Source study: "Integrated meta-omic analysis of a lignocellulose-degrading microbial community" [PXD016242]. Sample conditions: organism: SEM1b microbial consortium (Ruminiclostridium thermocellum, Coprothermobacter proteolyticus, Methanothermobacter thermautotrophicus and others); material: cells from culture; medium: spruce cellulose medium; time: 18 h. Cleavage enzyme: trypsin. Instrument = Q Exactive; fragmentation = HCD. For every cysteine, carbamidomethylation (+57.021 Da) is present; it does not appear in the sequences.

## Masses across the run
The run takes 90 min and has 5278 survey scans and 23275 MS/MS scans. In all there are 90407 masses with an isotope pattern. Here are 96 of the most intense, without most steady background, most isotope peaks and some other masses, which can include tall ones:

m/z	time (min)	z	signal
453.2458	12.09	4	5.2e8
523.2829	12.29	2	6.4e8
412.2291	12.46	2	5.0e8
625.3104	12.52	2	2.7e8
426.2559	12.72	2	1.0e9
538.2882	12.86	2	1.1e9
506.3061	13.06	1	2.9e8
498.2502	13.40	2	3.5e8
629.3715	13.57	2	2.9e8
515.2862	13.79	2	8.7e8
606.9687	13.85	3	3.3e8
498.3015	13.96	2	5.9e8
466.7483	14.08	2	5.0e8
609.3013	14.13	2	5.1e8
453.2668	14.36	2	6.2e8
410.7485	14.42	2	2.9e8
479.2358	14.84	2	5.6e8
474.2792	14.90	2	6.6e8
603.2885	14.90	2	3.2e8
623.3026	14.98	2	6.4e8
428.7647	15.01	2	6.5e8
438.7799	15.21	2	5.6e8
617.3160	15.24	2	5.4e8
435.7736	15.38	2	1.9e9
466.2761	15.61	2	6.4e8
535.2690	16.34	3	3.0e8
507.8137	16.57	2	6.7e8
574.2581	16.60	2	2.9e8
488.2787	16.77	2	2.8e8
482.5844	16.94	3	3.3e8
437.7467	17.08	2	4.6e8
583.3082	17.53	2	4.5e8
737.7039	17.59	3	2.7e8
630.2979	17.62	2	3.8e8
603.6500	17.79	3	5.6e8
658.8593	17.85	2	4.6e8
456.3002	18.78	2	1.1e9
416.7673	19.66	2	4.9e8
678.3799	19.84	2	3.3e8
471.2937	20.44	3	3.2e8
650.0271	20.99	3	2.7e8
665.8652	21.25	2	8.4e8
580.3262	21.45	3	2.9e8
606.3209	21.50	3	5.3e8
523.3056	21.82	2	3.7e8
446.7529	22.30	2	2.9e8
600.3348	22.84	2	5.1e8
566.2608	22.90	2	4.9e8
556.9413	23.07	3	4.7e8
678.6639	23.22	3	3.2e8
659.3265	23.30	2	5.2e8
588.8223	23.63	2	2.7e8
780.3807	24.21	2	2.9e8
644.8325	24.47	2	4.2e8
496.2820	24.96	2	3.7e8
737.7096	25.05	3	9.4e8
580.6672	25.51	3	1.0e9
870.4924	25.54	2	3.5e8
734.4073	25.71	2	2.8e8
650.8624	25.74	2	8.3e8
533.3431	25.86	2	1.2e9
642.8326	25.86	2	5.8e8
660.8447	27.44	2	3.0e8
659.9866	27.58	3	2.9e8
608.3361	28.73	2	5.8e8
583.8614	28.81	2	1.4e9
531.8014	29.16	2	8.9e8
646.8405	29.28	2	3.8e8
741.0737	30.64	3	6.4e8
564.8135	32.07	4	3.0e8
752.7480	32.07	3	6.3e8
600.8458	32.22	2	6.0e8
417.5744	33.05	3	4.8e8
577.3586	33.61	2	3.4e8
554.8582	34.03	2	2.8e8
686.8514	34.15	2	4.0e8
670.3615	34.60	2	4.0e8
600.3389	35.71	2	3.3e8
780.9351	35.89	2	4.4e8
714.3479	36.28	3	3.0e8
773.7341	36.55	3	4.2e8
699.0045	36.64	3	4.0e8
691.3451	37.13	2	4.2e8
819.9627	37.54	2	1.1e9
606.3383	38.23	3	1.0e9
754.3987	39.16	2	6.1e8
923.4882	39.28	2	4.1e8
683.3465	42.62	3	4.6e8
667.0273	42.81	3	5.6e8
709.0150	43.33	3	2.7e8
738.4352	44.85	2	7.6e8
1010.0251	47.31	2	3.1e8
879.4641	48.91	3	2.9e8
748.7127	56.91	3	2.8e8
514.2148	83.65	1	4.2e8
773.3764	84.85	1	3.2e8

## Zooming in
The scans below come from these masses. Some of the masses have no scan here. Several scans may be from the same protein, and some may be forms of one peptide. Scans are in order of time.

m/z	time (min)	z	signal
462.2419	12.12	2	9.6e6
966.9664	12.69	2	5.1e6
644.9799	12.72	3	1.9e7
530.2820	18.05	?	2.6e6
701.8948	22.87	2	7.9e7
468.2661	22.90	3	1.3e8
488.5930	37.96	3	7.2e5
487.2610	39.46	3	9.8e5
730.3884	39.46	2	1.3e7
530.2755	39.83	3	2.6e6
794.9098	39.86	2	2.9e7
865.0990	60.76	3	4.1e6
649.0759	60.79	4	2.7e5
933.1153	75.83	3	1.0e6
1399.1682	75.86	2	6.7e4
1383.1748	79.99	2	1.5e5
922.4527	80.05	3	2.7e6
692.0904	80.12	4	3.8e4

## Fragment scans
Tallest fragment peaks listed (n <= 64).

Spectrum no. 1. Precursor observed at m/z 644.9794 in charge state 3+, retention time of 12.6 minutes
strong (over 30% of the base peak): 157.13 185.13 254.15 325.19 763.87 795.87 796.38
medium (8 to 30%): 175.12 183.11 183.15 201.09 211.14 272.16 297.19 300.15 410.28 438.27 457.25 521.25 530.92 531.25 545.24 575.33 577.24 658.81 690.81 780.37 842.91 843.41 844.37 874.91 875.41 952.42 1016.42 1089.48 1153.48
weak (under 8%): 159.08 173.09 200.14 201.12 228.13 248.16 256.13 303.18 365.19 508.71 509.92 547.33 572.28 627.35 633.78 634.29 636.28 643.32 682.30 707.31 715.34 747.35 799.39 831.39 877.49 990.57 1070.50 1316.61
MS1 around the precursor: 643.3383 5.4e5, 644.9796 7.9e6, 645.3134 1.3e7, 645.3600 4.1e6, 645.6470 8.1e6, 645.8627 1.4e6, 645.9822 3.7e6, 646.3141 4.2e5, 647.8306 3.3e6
Assigned peaks:
y1	175.12
y3	303.18
y5	521.25
y6	636.28
y7	707.31
y8	844.37
y10	1016.42
y10(2+)	508.71
y11	1153.48
y11(2+)	577.24
y12(2+)	633.78
y13(2+)	690.81
y14(2+)	747.35
y15(2+)	795.87
y16(2+)	831.39
y17(2+)	874.91
b2	185.13
b3	272.16
y5-CH4SO	457.25
y6-CH4SO	572.28
y7-CH4SO	643.32
y8-CH4SO	780.37
y10-CH4SO	952.42
y11-CH4SO	1089.48
y11-CH4SO(2+)	545.24
y13-CH4SO	1316.61
y13-CH4SO(2+)	658.81
y13-NH3(2+)	682.30
y15-CH4SO(2+)	763.87
y16-CH4SO(2+)	799.39
y17-CH4SO(2+)	842.91
b3-H2O	254.15
b4-H2O	325.19
a2	157.13
int SA	159.08
int LS-H2O	183.11
int PI-CO	183.15
int IN-CO	200.14
int LS	201.12
int PI	211.14
int IN	228.13
int SAP	256.13
int NIH	365.19
int PINI	438.27
int PINIH	575.33
y12(2+) 13C	634.29
y15(2+) 13C	796.38
y17-CH4SO(2+) 13C	843.41
y17(2+) 13C	875.41
Assignment: ALSAPINIHGDHADAM[Oxidation]GAR (prob. 90%)
Source protein: Pyruvate synthase subunit PorA (Pyruvate oxidoreductasealpha chain) (POR) (Pyruvic-ferredoxin oxidoreductase subunit alpha) (COPRO5265_1197, B5Y9Q8, Coprothermobacter proteolyticus)

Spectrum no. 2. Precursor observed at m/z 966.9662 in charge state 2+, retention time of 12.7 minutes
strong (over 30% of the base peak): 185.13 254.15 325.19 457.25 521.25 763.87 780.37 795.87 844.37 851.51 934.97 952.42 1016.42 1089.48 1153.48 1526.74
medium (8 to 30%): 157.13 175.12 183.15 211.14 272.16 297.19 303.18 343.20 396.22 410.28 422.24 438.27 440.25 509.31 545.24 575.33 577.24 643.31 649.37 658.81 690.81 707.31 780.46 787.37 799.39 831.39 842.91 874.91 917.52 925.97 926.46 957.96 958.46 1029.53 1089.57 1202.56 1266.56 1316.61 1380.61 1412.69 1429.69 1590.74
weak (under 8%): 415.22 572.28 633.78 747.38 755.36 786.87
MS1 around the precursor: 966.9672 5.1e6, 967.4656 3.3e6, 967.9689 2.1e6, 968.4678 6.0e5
Same neutral mass as scan 1, at another charge and at about the same time. The peaks in common include scan 1's y10, y11, y11(2+), y12(2+), y13(2+), y15(2+), y16(2+) and y17(2+).
Assigned peaks:
y1	175.12
y3	303.18
y5	521.25
y7	707.31
y8	844.37
y10	1016.42
y11	1153.48
y11(2+)	577.24
y12	1266.56
y12(2+)	633.78
y13	1380.61
y13(2+)	690.81
y15	1590.74
y15(2+)	795.87
y16(2+)	831.39
y17(2+)	874.91
b2	185.13
b3	272.16
b4	343.20
b5	440.25
b8	780.46
b9	917.52
b11	1089.57
b14	1412.69
y5-CH4SO	457.25
y6-CH4SO	572.28
y7-CH4SO	643.31
y8-CH4SO	780.37
y10-CH4SO	952.42
y11-CH4SO	1089.48
y11-CH4SO(2+)	545.24
y12-CH4SO	1202.56
y13-CH4SO	1316.61
y13-CH4SO(2+)	658.81
y14-CH4SO	1429.69
y15-CH4SO	1526.74
y15-CH4SO(2+)	763.87
y15-H2O(2+)	786.87
y15-NH3(2+)	787.37
y16-CH4SO(2+)	799.39
y17-CH4SO(2+)	842.91
b3-H2O	254.15
b4-H2O	325.19
b5-H2O	422.24
b7-H2O	649.37
a2	157.13
parent-CH4SO(2+)	934.97
parent-H2O(2+)	957.96
parent-NH3(2+)	958.46
int PI-CO	183.15
int PI	211.14
int APIN	396.22
int PINI	438.27
int PINIH	575.33
Assignment: ALSAPINIHGDHADAM[Oxidation]GAR (prob. 99%)
Source protein: Pyruvate synthase subunit PorA (Pyruvate oxidoreductasealpha chain) (POR) (Pyruvic-ferredoxin oxidoreductase subunit alpha) (COPRO5265_1197, B5Y9Q8, Coprothermobacter proteolyticus)

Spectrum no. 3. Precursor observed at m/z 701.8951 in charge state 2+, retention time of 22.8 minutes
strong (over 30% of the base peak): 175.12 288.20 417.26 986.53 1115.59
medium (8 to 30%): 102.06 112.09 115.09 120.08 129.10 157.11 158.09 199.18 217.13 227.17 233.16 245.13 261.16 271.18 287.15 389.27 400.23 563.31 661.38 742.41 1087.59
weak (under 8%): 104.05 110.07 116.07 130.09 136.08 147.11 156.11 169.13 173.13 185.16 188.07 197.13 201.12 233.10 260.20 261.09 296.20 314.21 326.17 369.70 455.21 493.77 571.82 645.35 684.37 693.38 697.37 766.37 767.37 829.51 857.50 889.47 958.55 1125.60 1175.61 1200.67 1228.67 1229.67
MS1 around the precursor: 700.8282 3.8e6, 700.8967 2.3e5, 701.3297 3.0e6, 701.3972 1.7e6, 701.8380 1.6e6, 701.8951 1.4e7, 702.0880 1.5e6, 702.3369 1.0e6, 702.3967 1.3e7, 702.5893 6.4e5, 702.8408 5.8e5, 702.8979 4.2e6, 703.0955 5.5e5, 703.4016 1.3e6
Assigned peaks:
y1	175.12
y2	288.20
y5	645.35
y6	742.41
y7	889.47
y9(2+)	571.82
b2	261.16
b3	417.26
b5	661.38
b7	857.50
b8(2+)	493.77
b9	1115.59
b10	1228.67
y1-H2O	157.11
y1-NH3	158.09
y2-NH3	271.18
y9-NH3	1125.60
y9-NH3(2+)	563.31
b3-NH3	400.23
a2	233.16
a3	389.27
a7	829.51
a9	1087.59
a10	1200.67
parent-NH3(2+)	693.38
int PV-CO	169.13
int PV	197.13
int PF-CO	217.13
int PF	245.13
int PVE	326.17
int PVEE	455.21
Imm-E	102.06
Imm-R-NH3	112.09
Imm-F	120.08
b10 13C	1229.67
Assignment: LFRPFPVEEIR (prob. 99%)
Source protein: Pyruvate synthase subunit PorA (Pyruvate oxidoreductasealpha chain) (POR) (Pyruvic-ferredoxin oxidoreductase subunit alpha) (COPRO5265_1197, B5Y9Q8, Coprothermobacter proteolyticus)

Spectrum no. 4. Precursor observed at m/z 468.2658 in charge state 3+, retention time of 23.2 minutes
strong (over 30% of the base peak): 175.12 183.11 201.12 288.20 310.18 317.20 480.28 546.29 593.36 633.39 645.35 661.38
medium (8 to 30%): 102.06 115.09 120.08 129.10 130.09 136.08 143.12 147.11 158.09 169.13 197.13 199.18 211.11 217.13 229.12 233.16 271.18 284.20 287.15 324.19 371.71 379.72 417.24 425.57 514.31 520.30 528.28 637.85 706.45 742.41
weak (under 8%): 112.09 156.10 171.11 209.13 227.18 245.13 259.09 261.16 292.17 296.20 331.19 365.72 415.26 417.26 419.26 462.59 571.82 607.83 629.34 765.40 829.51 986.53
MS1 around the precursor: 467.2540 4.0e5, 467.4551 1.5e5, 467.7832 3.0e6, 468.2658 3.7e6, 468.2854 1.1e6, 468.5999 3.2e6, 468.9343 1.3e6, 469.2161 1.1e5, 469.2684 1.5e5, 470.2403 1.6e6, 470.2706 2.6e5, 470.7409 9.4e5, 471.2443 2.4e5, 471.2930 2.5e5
Same neutral mass as scan 3, at another charge and at about the same time. Shared peaks include scan 3's b2, b3, b5, y1, y2, y5, y6 and y9(2+).
Assigned peaks:
y1	175.12
y2	288.20
y3	417.24
y4	546.29
y5	645.35
y6	742.41
y6(2+)	371.71
y9(2+)	571.82
b2	261.16
b3	417.26
b3(2+)	209.13
b4	514.31
b5	661.38
b5(2+)	331.19
b6(2+)	379.72
y1-NH3	158.09
y2-NH3	271.18
y4-H2O	528.28
a2	233.16
a5	633.39
parent-NH3(3+)	462.59
int PV-CO	169.13
int PV	197.13
int VE-CO	201.12
int VE-H2O	211.11
int PF-CO	217.13
int VE	229.12
int PF	245.13
int EE	259.09
Imm-E	102.06
Imm-R-NH3	112.09
Imm-F	120.08
Assignment: LFRPFPVEEIR (prob. 99%)
Source protein: Pyruvate synthase subunit PorA (Pyruvate oxidoreductasealpha chain) (POR) (Pyruvic-ferredoxin oxidoreductase subunit alpha) (COPRO5265_1197, B5Y9Q8, Coprothermobacter proteolyticus)

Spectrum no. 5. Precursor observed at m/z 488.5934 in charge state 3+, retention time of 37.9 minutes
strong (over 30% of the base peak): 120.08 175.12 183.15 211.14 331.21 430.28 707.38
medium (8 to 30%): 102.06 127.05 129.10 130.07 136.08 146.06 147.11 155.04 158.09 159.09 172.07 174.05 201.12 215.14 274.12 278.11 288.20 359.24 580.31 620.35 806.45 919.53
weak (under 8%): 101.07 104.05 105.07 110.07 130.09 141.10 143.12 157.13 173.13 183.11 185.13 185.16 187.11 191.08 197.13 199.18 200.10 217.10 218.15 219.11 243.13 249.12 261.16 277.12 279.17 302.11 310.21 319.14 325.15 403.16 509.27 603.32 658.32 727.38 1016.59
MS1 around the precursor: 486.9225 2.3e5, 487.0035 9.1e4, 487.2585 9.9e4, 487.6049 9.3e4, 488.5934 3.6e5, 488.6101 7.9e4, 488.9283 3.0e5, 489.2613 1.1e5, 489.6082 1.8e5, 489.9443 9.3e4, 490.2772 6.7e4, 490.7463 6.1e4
Assigned peaks:
y1	175.12
y3	331.21
y4	430.28
y5	620.35
y6	707.38
y7	806.45
y8	919.53
y9	1016.59
b2	172.07
b3	319.14
b6	658.32
y1-NH3	158.09
y5-NH3	603.32
b2-NH3	155.04
b3-NH3	302.11
int PL-CO	183.15
int VS	187.11
int PL	211.14
int FE-CO	249.12
int FE	277.12
int SW[Trp->Kynurenin]	278.11
int PLV	310.21
Imm-E	102.06
Imm-F	120.08
Imm-W	159.09
Assignment: GNFEPLVSW[Trp->Kynurenin]VGVR (prob. 90%)
Source protein: Pyruvate synthase subunit PorA (Pyruvate oxidoreductasealpha chain) (POR) (Pyruvic-ferredoxin oxidoreductase subunit alpha) (COPRO5265_1197, B5Y9Q8, Coprothermobacter proteolyticus)

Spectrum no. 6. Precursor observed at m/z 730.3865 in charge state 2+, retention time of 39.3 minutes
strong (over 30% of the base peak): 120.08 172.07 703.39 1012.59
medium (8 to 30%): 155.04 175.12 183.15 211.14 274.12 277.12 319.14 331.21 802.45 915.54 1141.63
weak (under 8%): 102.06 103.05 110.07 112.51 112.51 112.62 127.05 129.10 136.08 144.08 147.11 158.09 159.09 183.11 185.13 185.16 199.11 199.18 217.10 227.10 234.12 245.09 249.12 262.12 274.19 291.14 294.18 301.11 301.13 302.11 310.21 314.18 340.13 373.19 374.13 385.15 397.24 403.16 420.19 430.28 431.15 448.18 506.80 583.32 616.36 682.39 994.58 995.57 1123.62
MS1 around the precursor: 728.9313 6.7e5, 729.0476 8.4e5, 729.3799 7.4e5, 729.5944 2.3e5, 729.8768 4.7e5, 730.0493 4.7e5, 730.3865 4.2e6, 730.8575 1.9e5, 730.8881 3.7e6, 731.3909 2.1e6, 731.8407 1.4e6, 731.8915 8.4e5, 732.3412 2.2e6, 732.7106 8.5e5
Relative to scan 5, the neutral mass is about 4.00 Da lighter. The peaks in common include scan 5's b2, b3, y1, y3 and y4. Shifted by that mass: scan 5's y5 to 616.36, y6 to 703.39, y7 to 802.45, y8 to 915.54, y9 to 1012.59.
Assigned peaks:
y1	175.12
y2	274.19
y3	331.21
y4	430.28
y5	616.36
y6	703.39
y7	802.45
y8	915.54
y9	1012.59
y9(2+)	506.80
y10	1141.63
b2	172.07
b3	319.14
b4	448.18
y1-NH3	158.09
y3-NH3	314.18
y9-H2O	994.58
y9-NH3	995.57
y10-H2O	1123.62
b2-NH3	155.04
b3-H2O	301.13
b3-NH3	302.11
b4-NH3	431.15
a2	144.08
a3	291.14
a4	420.19
int PL-CO	183.15
int EP-CO	199.11
int PL	211.14
int EP	227.10
int NF-CO	234.12
int FE-CO	249.12
int NF	262.12
int SW	274.12
int FE	277.12
int PLV	310.21
int VSW	373.19
int PLVS	397.24
int PLVSW	583.32
int PLVSWV	682.39
Imm-E	102.06
Imm-F	120.08
Imm-W	159.09
Assignment: GNFEPLVSWVGVR (prob. 99%)
Source protein: Pyruvate synthase subunit PorA (Pyruvate oxidoreductasealpha chain) (POR) (Pyruvic-ferredoxin oxidoreductase subunit alpha) (COPRO5265_1197, B5Y9Q8, Coprothermobacter proteolyticus)

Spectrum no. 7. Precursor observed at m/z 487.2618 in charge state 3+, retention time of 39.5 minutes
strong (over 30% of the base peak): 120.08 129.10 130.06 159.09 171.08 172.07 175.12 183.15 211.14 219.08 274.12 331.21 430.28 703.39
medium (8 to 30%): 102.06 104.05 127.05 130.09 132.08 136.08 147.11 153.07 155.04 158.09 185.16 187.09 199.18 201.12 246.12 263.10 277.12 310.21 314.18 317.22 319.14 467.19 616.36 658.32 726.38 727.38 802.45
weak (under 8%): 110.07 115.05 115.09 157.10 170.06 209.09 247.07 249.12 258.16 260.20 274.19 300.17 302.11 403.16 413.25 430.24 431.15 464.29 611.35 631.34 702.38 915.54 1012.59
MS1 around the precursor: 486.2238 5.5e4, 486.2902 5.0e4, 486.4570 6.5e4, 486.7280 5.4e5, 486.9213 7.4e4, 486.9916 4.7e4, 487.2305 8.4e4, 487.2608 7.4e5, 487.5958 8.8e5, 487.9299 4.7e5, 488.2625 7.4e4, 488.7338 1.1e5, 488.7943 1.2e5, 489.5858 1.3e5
Same neutral mass as scan 6, in a different charge state and at about the same time. Recurring here: that scan's y2, y3, y4, y5, y6, y7, y8 and y9.
Assigned peaks:
y1	175.12
y2	274.19
y3	331.21
y4	430.28
y5	616.36
y6	703.39
y7	802.45
y8	915.54
y9	1012.59
y11(3+)	430.24
b2	172.07
b3	319.14
b6	658.32
y1-NH3	158.09
y3-NH3	314.18
y4-NH3	413.25
y5-NH3(2+)	300.17
b2-NH3	155.04
b3-NH3	302.11
b4-NH3	431.15
int VG-CO	129.10
int VG	157.10
int PL-CO	183.15
int PL	211.14
int SW-CO	246.12
int FE-CO	249.12
int SW	274.12
int FE	277.12
int PLV	310.21
Imm-E	102.06
Imm-F	120.08
Imm-W	159.09
Assignment: GNFEPLVSWVGVR (prob. 99%)
Source protein: Pyruvate synthase subunit PorA (Pyruvate oxidoreductasealpha chain) (POR) (Pyruvic-ferredoxin oxidoreductase subunit alpha) (COPRO5265_1197, B5Y9Q8, Coprothermobacter proteolyticus)
Looks chimeric with: DMDFFGIK/2 at m/z 486.73, with y1 147.11, b2 247.07, y2 260.20, y3 317.22, y4 464.29, y5 611.35, y6 726.38

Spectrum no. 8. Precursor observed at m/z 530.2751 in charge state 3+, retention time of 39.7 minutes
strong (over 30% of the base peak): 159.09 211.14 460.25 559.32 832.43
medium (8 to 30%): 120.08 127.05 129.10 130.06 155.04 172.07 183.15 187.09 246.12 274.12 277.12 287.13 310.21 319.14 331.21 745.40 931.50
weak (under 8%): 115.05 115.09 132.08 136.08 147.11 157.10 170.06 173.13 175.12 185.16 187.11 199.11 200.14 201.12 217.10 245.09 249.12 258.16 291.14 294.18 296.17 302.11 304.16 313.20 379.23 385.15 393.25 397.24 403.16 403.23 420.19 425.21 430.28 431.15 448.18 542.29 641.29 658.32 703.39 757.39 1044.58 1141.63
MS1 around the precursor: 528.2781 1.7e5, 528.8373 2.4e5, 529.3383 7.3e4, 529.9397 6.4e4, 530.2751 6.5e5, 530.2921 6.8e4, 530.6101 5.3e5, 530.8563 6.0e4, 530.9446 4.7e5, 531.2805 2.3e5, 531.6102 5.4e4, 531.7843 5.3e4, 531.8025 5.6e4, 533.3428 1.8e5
Compared with scan 7, this peptide measures about 129.04 Da heavier. Recurring here: scan 7's b2, b3 and b6. Moved by the same mass: that scan's y1 to 304.16 (y2 here), y2 to 403.23 (y3 here), y3 to 460.25 (y4 here), y4 to 559.32 (y5 here), y5 to 745.40 (y6 here).
Assigned peaks:
y2	304.16
y3	403.23
y4	460.25
y5	559.32
y6	745.40
y7	832.43
y8	931.50
y9	1044.58
y10	1141.63
b2	172.07
b3	319.14
b4	448.18
b6	658.32
b7	757.39
y2-NH3	287.13
y5-NH3	542.29
b2-NH3	155.04
b3-NH3	302.11
b4-NH3	431.15
b6-NH3	641.29
a3	291.14
a4	420.19
int VG-CO	129.10
int VG	157.10
int PL-CO	183.15
int VS	187.11
int PL	211.14
int SW-CO	246.12
int FE-CO	249.12
int SW	274.12
int FE	277.12
int PLV	310.21
int GVR	313.20
int PLVS	397.24
Imm-F	120.08
Imm-W	159.09
Assignment: GNFEPLVSWVGVRE (prob. 99%)
Source protein: Pyruvate synthase subunit PorA (Pyruvate oxidoreductasealpha chain) (POR) (Pyruvic-ferredoxin oxidoreductase subunit alpha) (COPRO5265_1197, B5Y9Q8, Coprothermobacter proteolyticus)

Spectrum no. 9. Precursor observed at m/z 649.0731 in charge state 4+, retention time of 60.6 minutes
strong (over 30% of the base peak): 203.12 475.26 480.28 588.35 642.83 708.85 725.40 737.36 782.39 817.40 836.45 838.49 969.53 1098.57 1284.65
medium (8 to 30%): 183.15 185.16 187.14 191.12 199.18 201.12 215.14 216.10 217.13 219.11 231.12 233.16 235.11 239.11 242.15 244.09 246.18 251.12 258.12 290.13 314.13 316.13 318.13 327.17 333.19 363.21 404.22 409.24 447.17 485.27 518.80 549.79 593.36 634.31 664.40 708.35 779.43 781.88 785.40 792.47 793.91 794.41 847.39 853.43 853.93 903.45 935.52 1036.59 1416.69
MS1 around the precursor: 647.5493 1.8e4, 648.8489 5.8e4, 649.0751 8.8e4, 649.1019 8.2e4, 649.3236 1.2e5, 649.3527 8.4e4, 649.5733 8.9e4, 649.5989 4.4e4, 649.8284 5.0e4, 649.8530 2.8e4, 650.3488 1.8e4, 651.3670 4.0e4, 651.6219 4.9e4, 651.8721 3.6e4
Assigned peaks:
y3	333.19
y4	404.22
y5	475.26
y6	588.35
y7	725.40
y7(2+)	363.21
y8	838.49
y9	969.53
y9(2+)	485.27
y10	1098.57
y10(2+)	549.79
y11	1284.65
y11(2+)	642.83
y12(2+)	708.35
y13(2+)	781.88
y14(2+)	817.40
b2	231.12
b9	847.39
y11-NH3(2+)	634.31
a2	203.12
int AF-CO	191.12
int SQ	216.10
int AF	219.11
int GLA	242.15
int MW-CO	290.13
int WE	316.13
int MW	318.13
int MWE	447.17
y12(2+) 13C	708.85
y13(2+) 13C	782.39
Assignment: VMTATASQGLAFMWEMLHIAAASR (prob. 99%)
Source protein: Pyruvate synthase subunit PorA (Pyruvate oxidoreductasealpha chain) (POR) (Pyruvic-ferredoxin oxidoreductase subunit alpha) (COPRO5265_1197, B5Y9Q8, Coprothermobacter proteolyticus)

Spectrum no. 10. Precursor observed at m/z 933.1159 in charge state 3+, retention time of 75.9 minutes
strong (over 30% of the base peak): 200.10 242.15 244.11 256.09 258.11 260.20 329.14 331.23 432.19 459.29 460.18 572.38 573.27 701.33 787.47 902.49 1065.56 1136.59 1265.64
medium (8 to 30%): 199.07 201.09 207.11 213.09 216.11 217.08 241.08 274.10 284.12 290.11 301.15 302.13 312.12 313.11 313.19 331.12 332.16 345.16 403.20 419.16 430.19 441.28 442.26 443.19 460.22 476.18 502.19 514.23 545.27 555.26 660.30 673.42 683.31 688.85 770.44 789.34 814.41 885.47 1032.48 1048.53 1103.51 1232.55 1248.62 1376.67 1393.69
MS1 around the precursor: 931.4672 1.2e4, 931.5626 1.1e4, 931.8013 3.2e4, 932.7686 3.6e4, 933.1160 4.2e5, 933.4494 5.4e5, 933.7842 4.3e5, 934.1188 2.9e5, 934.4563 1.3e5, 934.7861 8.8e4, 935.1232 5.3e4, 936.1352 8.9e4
Assigned peaks:
y2	260.20
y3	331.23
y4	459.29
y5	572.38
y6	673.42
y7	787.47
y8	902.49
y9	1065.56
y10	1136.59
y11	1265.64
y12	1393.69
b2	217.08
b3	274.10
b4	460.18
b5	573.27
b6	701.33
b7	814.41
b8	1032.48
b9	1103.51
b10	1232.55
y4-H2O	441.28
y4-NH3	442.26
y7-NH3	770.44
y8-NH3	885.47
y9-NH3	1048.53
y12-NH3	1376.67
b2-H2O	199.07
b3-H2O	256.09
b5-H2O	555.26
b6-H2O	683.31
a4	432.19
a5	545.27
int AQ	200.10
int AE	201.09
int GW-CO	216.11
int LQ	242.15
int GW	244.11
int QE	258.11
int AET-H2O	284.12
int W[Dioxidation]A	290.11
int TAQ	301.15
int AET	302.13
int DNT-H2O	313.11
int IQA	313.19
int AQE	329.14
int DNT	331.12
int LW[Dioxidation]	332.16
int TGW	345.16
int LW[Dioxidation]A	403.20
int W[Dioxidation]AE	419.16
int ETAQ	430.19
int QLW[Dioxidation]	460.22
Assignment: DTGWLQLW[Dioxidation]AETAQEAYDNTIQAIK (prob. 90%)
Source protein: Pyruvate synthase subunit PorA (Pyruvate oxidoreductasealpha chain) (POR) (Pyruvic-ferredoxin oxidoreductase subunit alpha) (COPRO5265_1197, B5Y9Q8, Coprothermobacter proteolyticus)

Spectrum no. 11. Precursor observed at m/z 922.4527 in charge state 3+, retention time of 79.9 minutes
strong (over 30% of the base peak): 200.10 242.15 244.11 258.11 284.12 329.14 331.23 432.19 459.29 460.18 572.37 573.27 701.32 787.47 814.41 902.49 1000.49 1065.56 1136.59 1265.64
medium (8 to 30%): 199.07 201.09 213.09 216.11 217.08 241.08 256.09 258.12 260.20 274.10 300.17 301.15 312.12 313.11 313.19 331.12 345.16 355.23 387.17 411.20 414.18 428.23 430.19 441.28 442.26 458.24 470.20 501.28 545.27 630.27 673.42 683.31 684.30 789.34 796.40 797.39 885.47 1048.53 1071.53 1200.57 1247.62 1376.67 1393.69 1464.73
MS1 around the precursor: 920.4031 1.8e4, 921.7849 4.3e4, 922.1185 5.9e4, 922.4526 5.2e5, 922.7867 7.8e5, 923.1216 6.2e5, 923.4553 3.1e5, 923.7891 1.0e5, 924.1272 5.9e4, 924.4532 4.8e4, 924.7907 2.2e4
Compared with scan 10, the neutral mass is about 31.99 Da lighter. The peaks in common include that scan's y5, y6, y7, y8, y9, y10, y11 and y12. Shifted by that mass: scan 10's b8 to 1000.49, b9 to 1071.53, b10 to 1200.57.
Assigned peaks:
y2	260.20
y3	331.23
y4	459.29
y5	572.37
y6	673.42
y7	787.47
y8	902.49
y9	1065.56
y10	1136.59
y11	1265.64
y12	1393.69
y13	1464.73
b2	217.08
b3	274.10
b4	460.18
b5	573.27
b6	701.32
b7	814.41
b8	1000.49
b9	1071.53
b10	1200.57
y4-H2O	441.28
y4-NH3	442.26
y8-NH3	885.47
y9-NH3	1048.53
y11-H2O	1247.62
y12-NH3	1376.67
b2-H2O	199.07
b3-H2O	256.09
b6-H2O	683.31
b6-NH3	684.30
b7-H2O	796.40
a4	432.19
a5	545.27
int AQ	200.10
int AE	201.09
int GW-CO	216.11
int LQ	242.15
int GW	244.11
int QE	258.11
int WA	258.12
int WL	300.17
int TAQ	301.15
int DNT-H2O	313.11
int IQA	313.19
int AQE	329.14
int DNT	331.12
int TGW	345.16
int LQL	355.23
int WAE	387.17
int WLQ	428.23
int ETAQ	430.19
int TGWL	458.24
Assignment: DTGWLQLWAETAQEAYDNTIQAIK (prob. 99%)
Source protein: Pyruvate synthase subunit PorA (Pyruvate oxidoreductasealpha chain) (POR) (Pyruvic-ferredoxin oxidoreductase subunit alpha) (COPRO5265_1197, B5Y9Q8, Coprothermobacter proteolyticus)

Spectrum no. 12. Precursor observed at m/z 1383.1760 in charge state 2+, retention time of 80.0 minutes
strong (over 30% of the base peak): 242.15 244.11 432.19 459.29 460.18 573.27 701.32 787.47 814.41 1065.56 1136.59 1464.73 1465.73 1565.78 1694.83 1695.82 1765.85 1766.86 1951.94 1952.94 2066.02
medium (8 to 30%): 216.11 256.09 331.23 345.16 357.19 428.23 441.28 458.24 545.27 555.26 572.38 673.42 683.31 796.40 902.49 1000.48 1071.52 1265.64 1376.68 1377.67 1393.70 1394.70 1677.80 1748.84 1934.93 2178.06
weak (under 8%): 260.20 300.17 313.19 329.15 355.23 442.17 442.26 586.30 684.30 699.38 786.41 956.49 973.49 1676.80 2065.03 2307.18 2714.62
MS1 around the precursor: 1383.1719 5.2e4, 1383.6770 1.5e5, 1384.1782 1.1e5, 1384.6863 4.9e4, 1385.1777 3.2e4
The same neutral mass as scan 11, at another charge and at about the same time. Shared peaks include that scan's y6, y7, y8, y9, y10, y11, y12 and y13.
Assigned peaks:
y2	260.20
y3	331.23
y4	459.29
y5	572.38
y6	673.42
y7	787.47
y8	902.49
y9	1065.56
y10	1136.59
y11	1265.64
y12	1393.70
y13	1464.73
y14	1565.78
y15	1694.83
y16	1765.85
y17	1951.94
y18	2065.03
b4	460.18
b5	573.27
b6	701.32
b7	814.41
b8	1000.48
b9	1071.52
y4-H2O	441.28
y4-NH3	442.26
y12-NH3	1376.68
y15-H2O	1676.80
y15-NH3	1677.80
y16-NH3	1748.84
y17-NH3	1934.93
b3-H2O	256.09
b4-H2O	442.17
b5-H2O	555.26
b6-H2O	683.31
b6-NH3	684.30
b7-H2O	796.40
a4	432.19
a5	545.27
a7	786.41
int GW-CO	216.11
int LQ	242.15
int GW	244.11
int WL	300.17
int IQA	313.19
int AQE	329.15
int TGW	345.16
int LQL	355.23
int GWL	357.19
int WLQ	428.23
int TGWL	458.24
y12-NH3 13C	1377.67
y12 13C	1394.70
y13 13C	1465.73
y15 13C	1695.82
y16 13C	1766.86
Assignment: DTGWLQLWAETAQEAYDNTIQAIK (prob. 99%)
Source protein: Pyruvate synthase subunit PorA (Pyruvate oxidoreductasealpha chain) (POR) (Pyruvic-ferredoxin oxidoreductase subunit alpha) (COPRO5265_1197, B5Y9Q8, Coprothermobacter proteolyticus)

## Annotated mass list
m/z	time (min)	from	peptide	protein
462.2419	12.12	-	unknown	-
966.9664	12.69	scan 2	ALSAPINIHGDHADAM[Oxidation]GAR	Pyruvate synthase subunit PorA (Pyruvate oxidoreductasealpha chain) (POR) (Pyruvic-ferredoxin oxidoreductase subunit alpha) (B5Y9Q8)
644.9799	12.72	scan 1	ALSAPINIHGDHADAM[Oxidation]GAR	Pyruvate synthase subunit PorA (Pyruvate oxidoreductasealpha chain) (POR) (Pyruvic-ferredoxin oxidoreductase subunit alpha) (B5Y9Q8)
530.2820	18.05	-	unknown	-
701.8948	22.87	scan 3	LFRPFPVEEIR	Pyruvate synthase subunit PorA (Pyruvate oxidoreductasealpha chain) (POR) (Pyruvic-ferredoxin oxidoreductase subunit alpha) (B5Y9Q8)
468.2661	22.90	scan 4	LFRPFPVEEIR	Pyruvate synthase subunit PorA (Pyruvate oxidoreductasealpha chain) (POR) (Pyruvic-ferredoxin oxidoreductase subunit alpha) (B5Y9Q8)
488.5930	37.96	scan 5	GNFEPLVSW[Trp->Kynurenin]VGVR	Pyruvate synthase subunit PorA (Pyruvate oxidoreductasealpha chain) (POR) (Pyruvic-ferredoxin oxidoreductase subunit alpha) (B5Y9Q8)
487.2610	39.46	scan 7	GNFEPLVSWVGVR	Pyruvate synthase subunit PorA (Pyruvate oxidoreductasealpha chain) (POR) (Pyruvic-ferredoxin oxidoreductase subunit alpha) (B5Y9Q8)
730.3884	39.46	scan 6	GNFEPLVSWVGVR	Pyruvate synthase subunit PorA (Pyruvate oxidoreductasealpha chain) (POR) (Pyruvic-ferredoxin oxidoreductase subunit alpha) (B5Y9Q8)
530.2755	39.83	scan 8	GNFEPLVSWVGVRE	Pyruvate synthase subunit PorA (Pyruvate oxidoreductasealpha chain) (POR) (Pyruvic-ferredoxin oxidoreductase subunit alpha) (B5Y9Q8)
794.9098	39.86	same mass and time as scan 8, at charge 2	GNFEPLVSWVGVRE	Pyruvate synthase subunit PorA (Pyruvate oxidoreductasealpha chain) (POR) (Pyruvic-ferredoxin oxidoreductase subunit alpha) (B5Y9Q8)
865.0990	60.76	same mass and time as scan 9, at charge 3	VMTATASQGLAFMWEMLHIAAASR	Pyruvate synthase subunit PorA (Pyruvate oxidoreductasealpha chain) (POR) (Pyruvic-ferredoxin oxidoreductase subunit alpha) (B5Y9Q8)
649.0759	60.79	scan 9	VMTATASQGLAFMWEMLHIAAASR	Pyruvate synthase subunit PorA (Pyruvate oxidoreductasealpha chain) (POR) (Pyruvic-ferredoxin oxidoreductase subunit alpha) (B5Y9Q8)
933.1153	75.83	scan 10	DTGWLQLW[Dioxidation]AETAQEAYDNTIQAIK	Pyruvate synthase subunit PorA (Pyruvate oxidoreductasealpha chain) (POR) (Pyruvic-ferredoxin oxidoreductase subunit alpha) (B5Y9Q8)
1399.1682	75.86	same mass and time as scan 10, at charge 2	DTGWLQLW[Dioxidation]AETAQEAYDNTIQAIK	Pyruvate synthase subunit PorA (Pyruvate oxidoreductasealpha chain) (POR) (Pyruvic-ferredoxin oxidoreductase subunit alpha) (B5Y9Q8)
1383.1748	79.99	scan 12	DTGWLQLWAETAQEAYDNTIQAIK	Pyruvate synthase subunit PorA (Pyruvate oxidoreductasealpha chain) (POR) (Pyruvic-ferredoxin oxidoreductase subunit alpha) (B5Y9Q8)
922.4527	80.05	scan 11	DTGWLQLWAETAQEAYDNTIQAIK	Pyruvate synthase subunit PorA (Pyruvate oxidoreductasealpha chain) (POR) (Pyruvic-ferredoxin oxidoreductase subunit alpha) (B5Y9Q8)
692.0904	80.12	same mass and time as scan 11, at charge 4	DTGWLQLWAETAQEAYDNTIQAIK	Pyruvate synthase subunit PorA (Pyruvate oxidoreductasealpha chain) (POR) (Pyruvic-ferredoxin oxidoreductase subunit alpha) (B5Y9Q8)

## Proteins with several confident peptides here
- Scans 1, 2, 3, 4, 5, 6, 7, 8, 9, 10, 11 and 12: 6 peptides of Pyruvate synthase subunit PorA (Pyruvate oxidoreductasealpha chain) (POR) (Pyruvic-ferredoxin oxidoreductase subunit alpha) (COPRO5265_1197, B5Y9Q8, Coprothermobacter proteolyticus). These scans cover residues 74-97, 108-150, 296-306 and 379-392 of its 392 residues.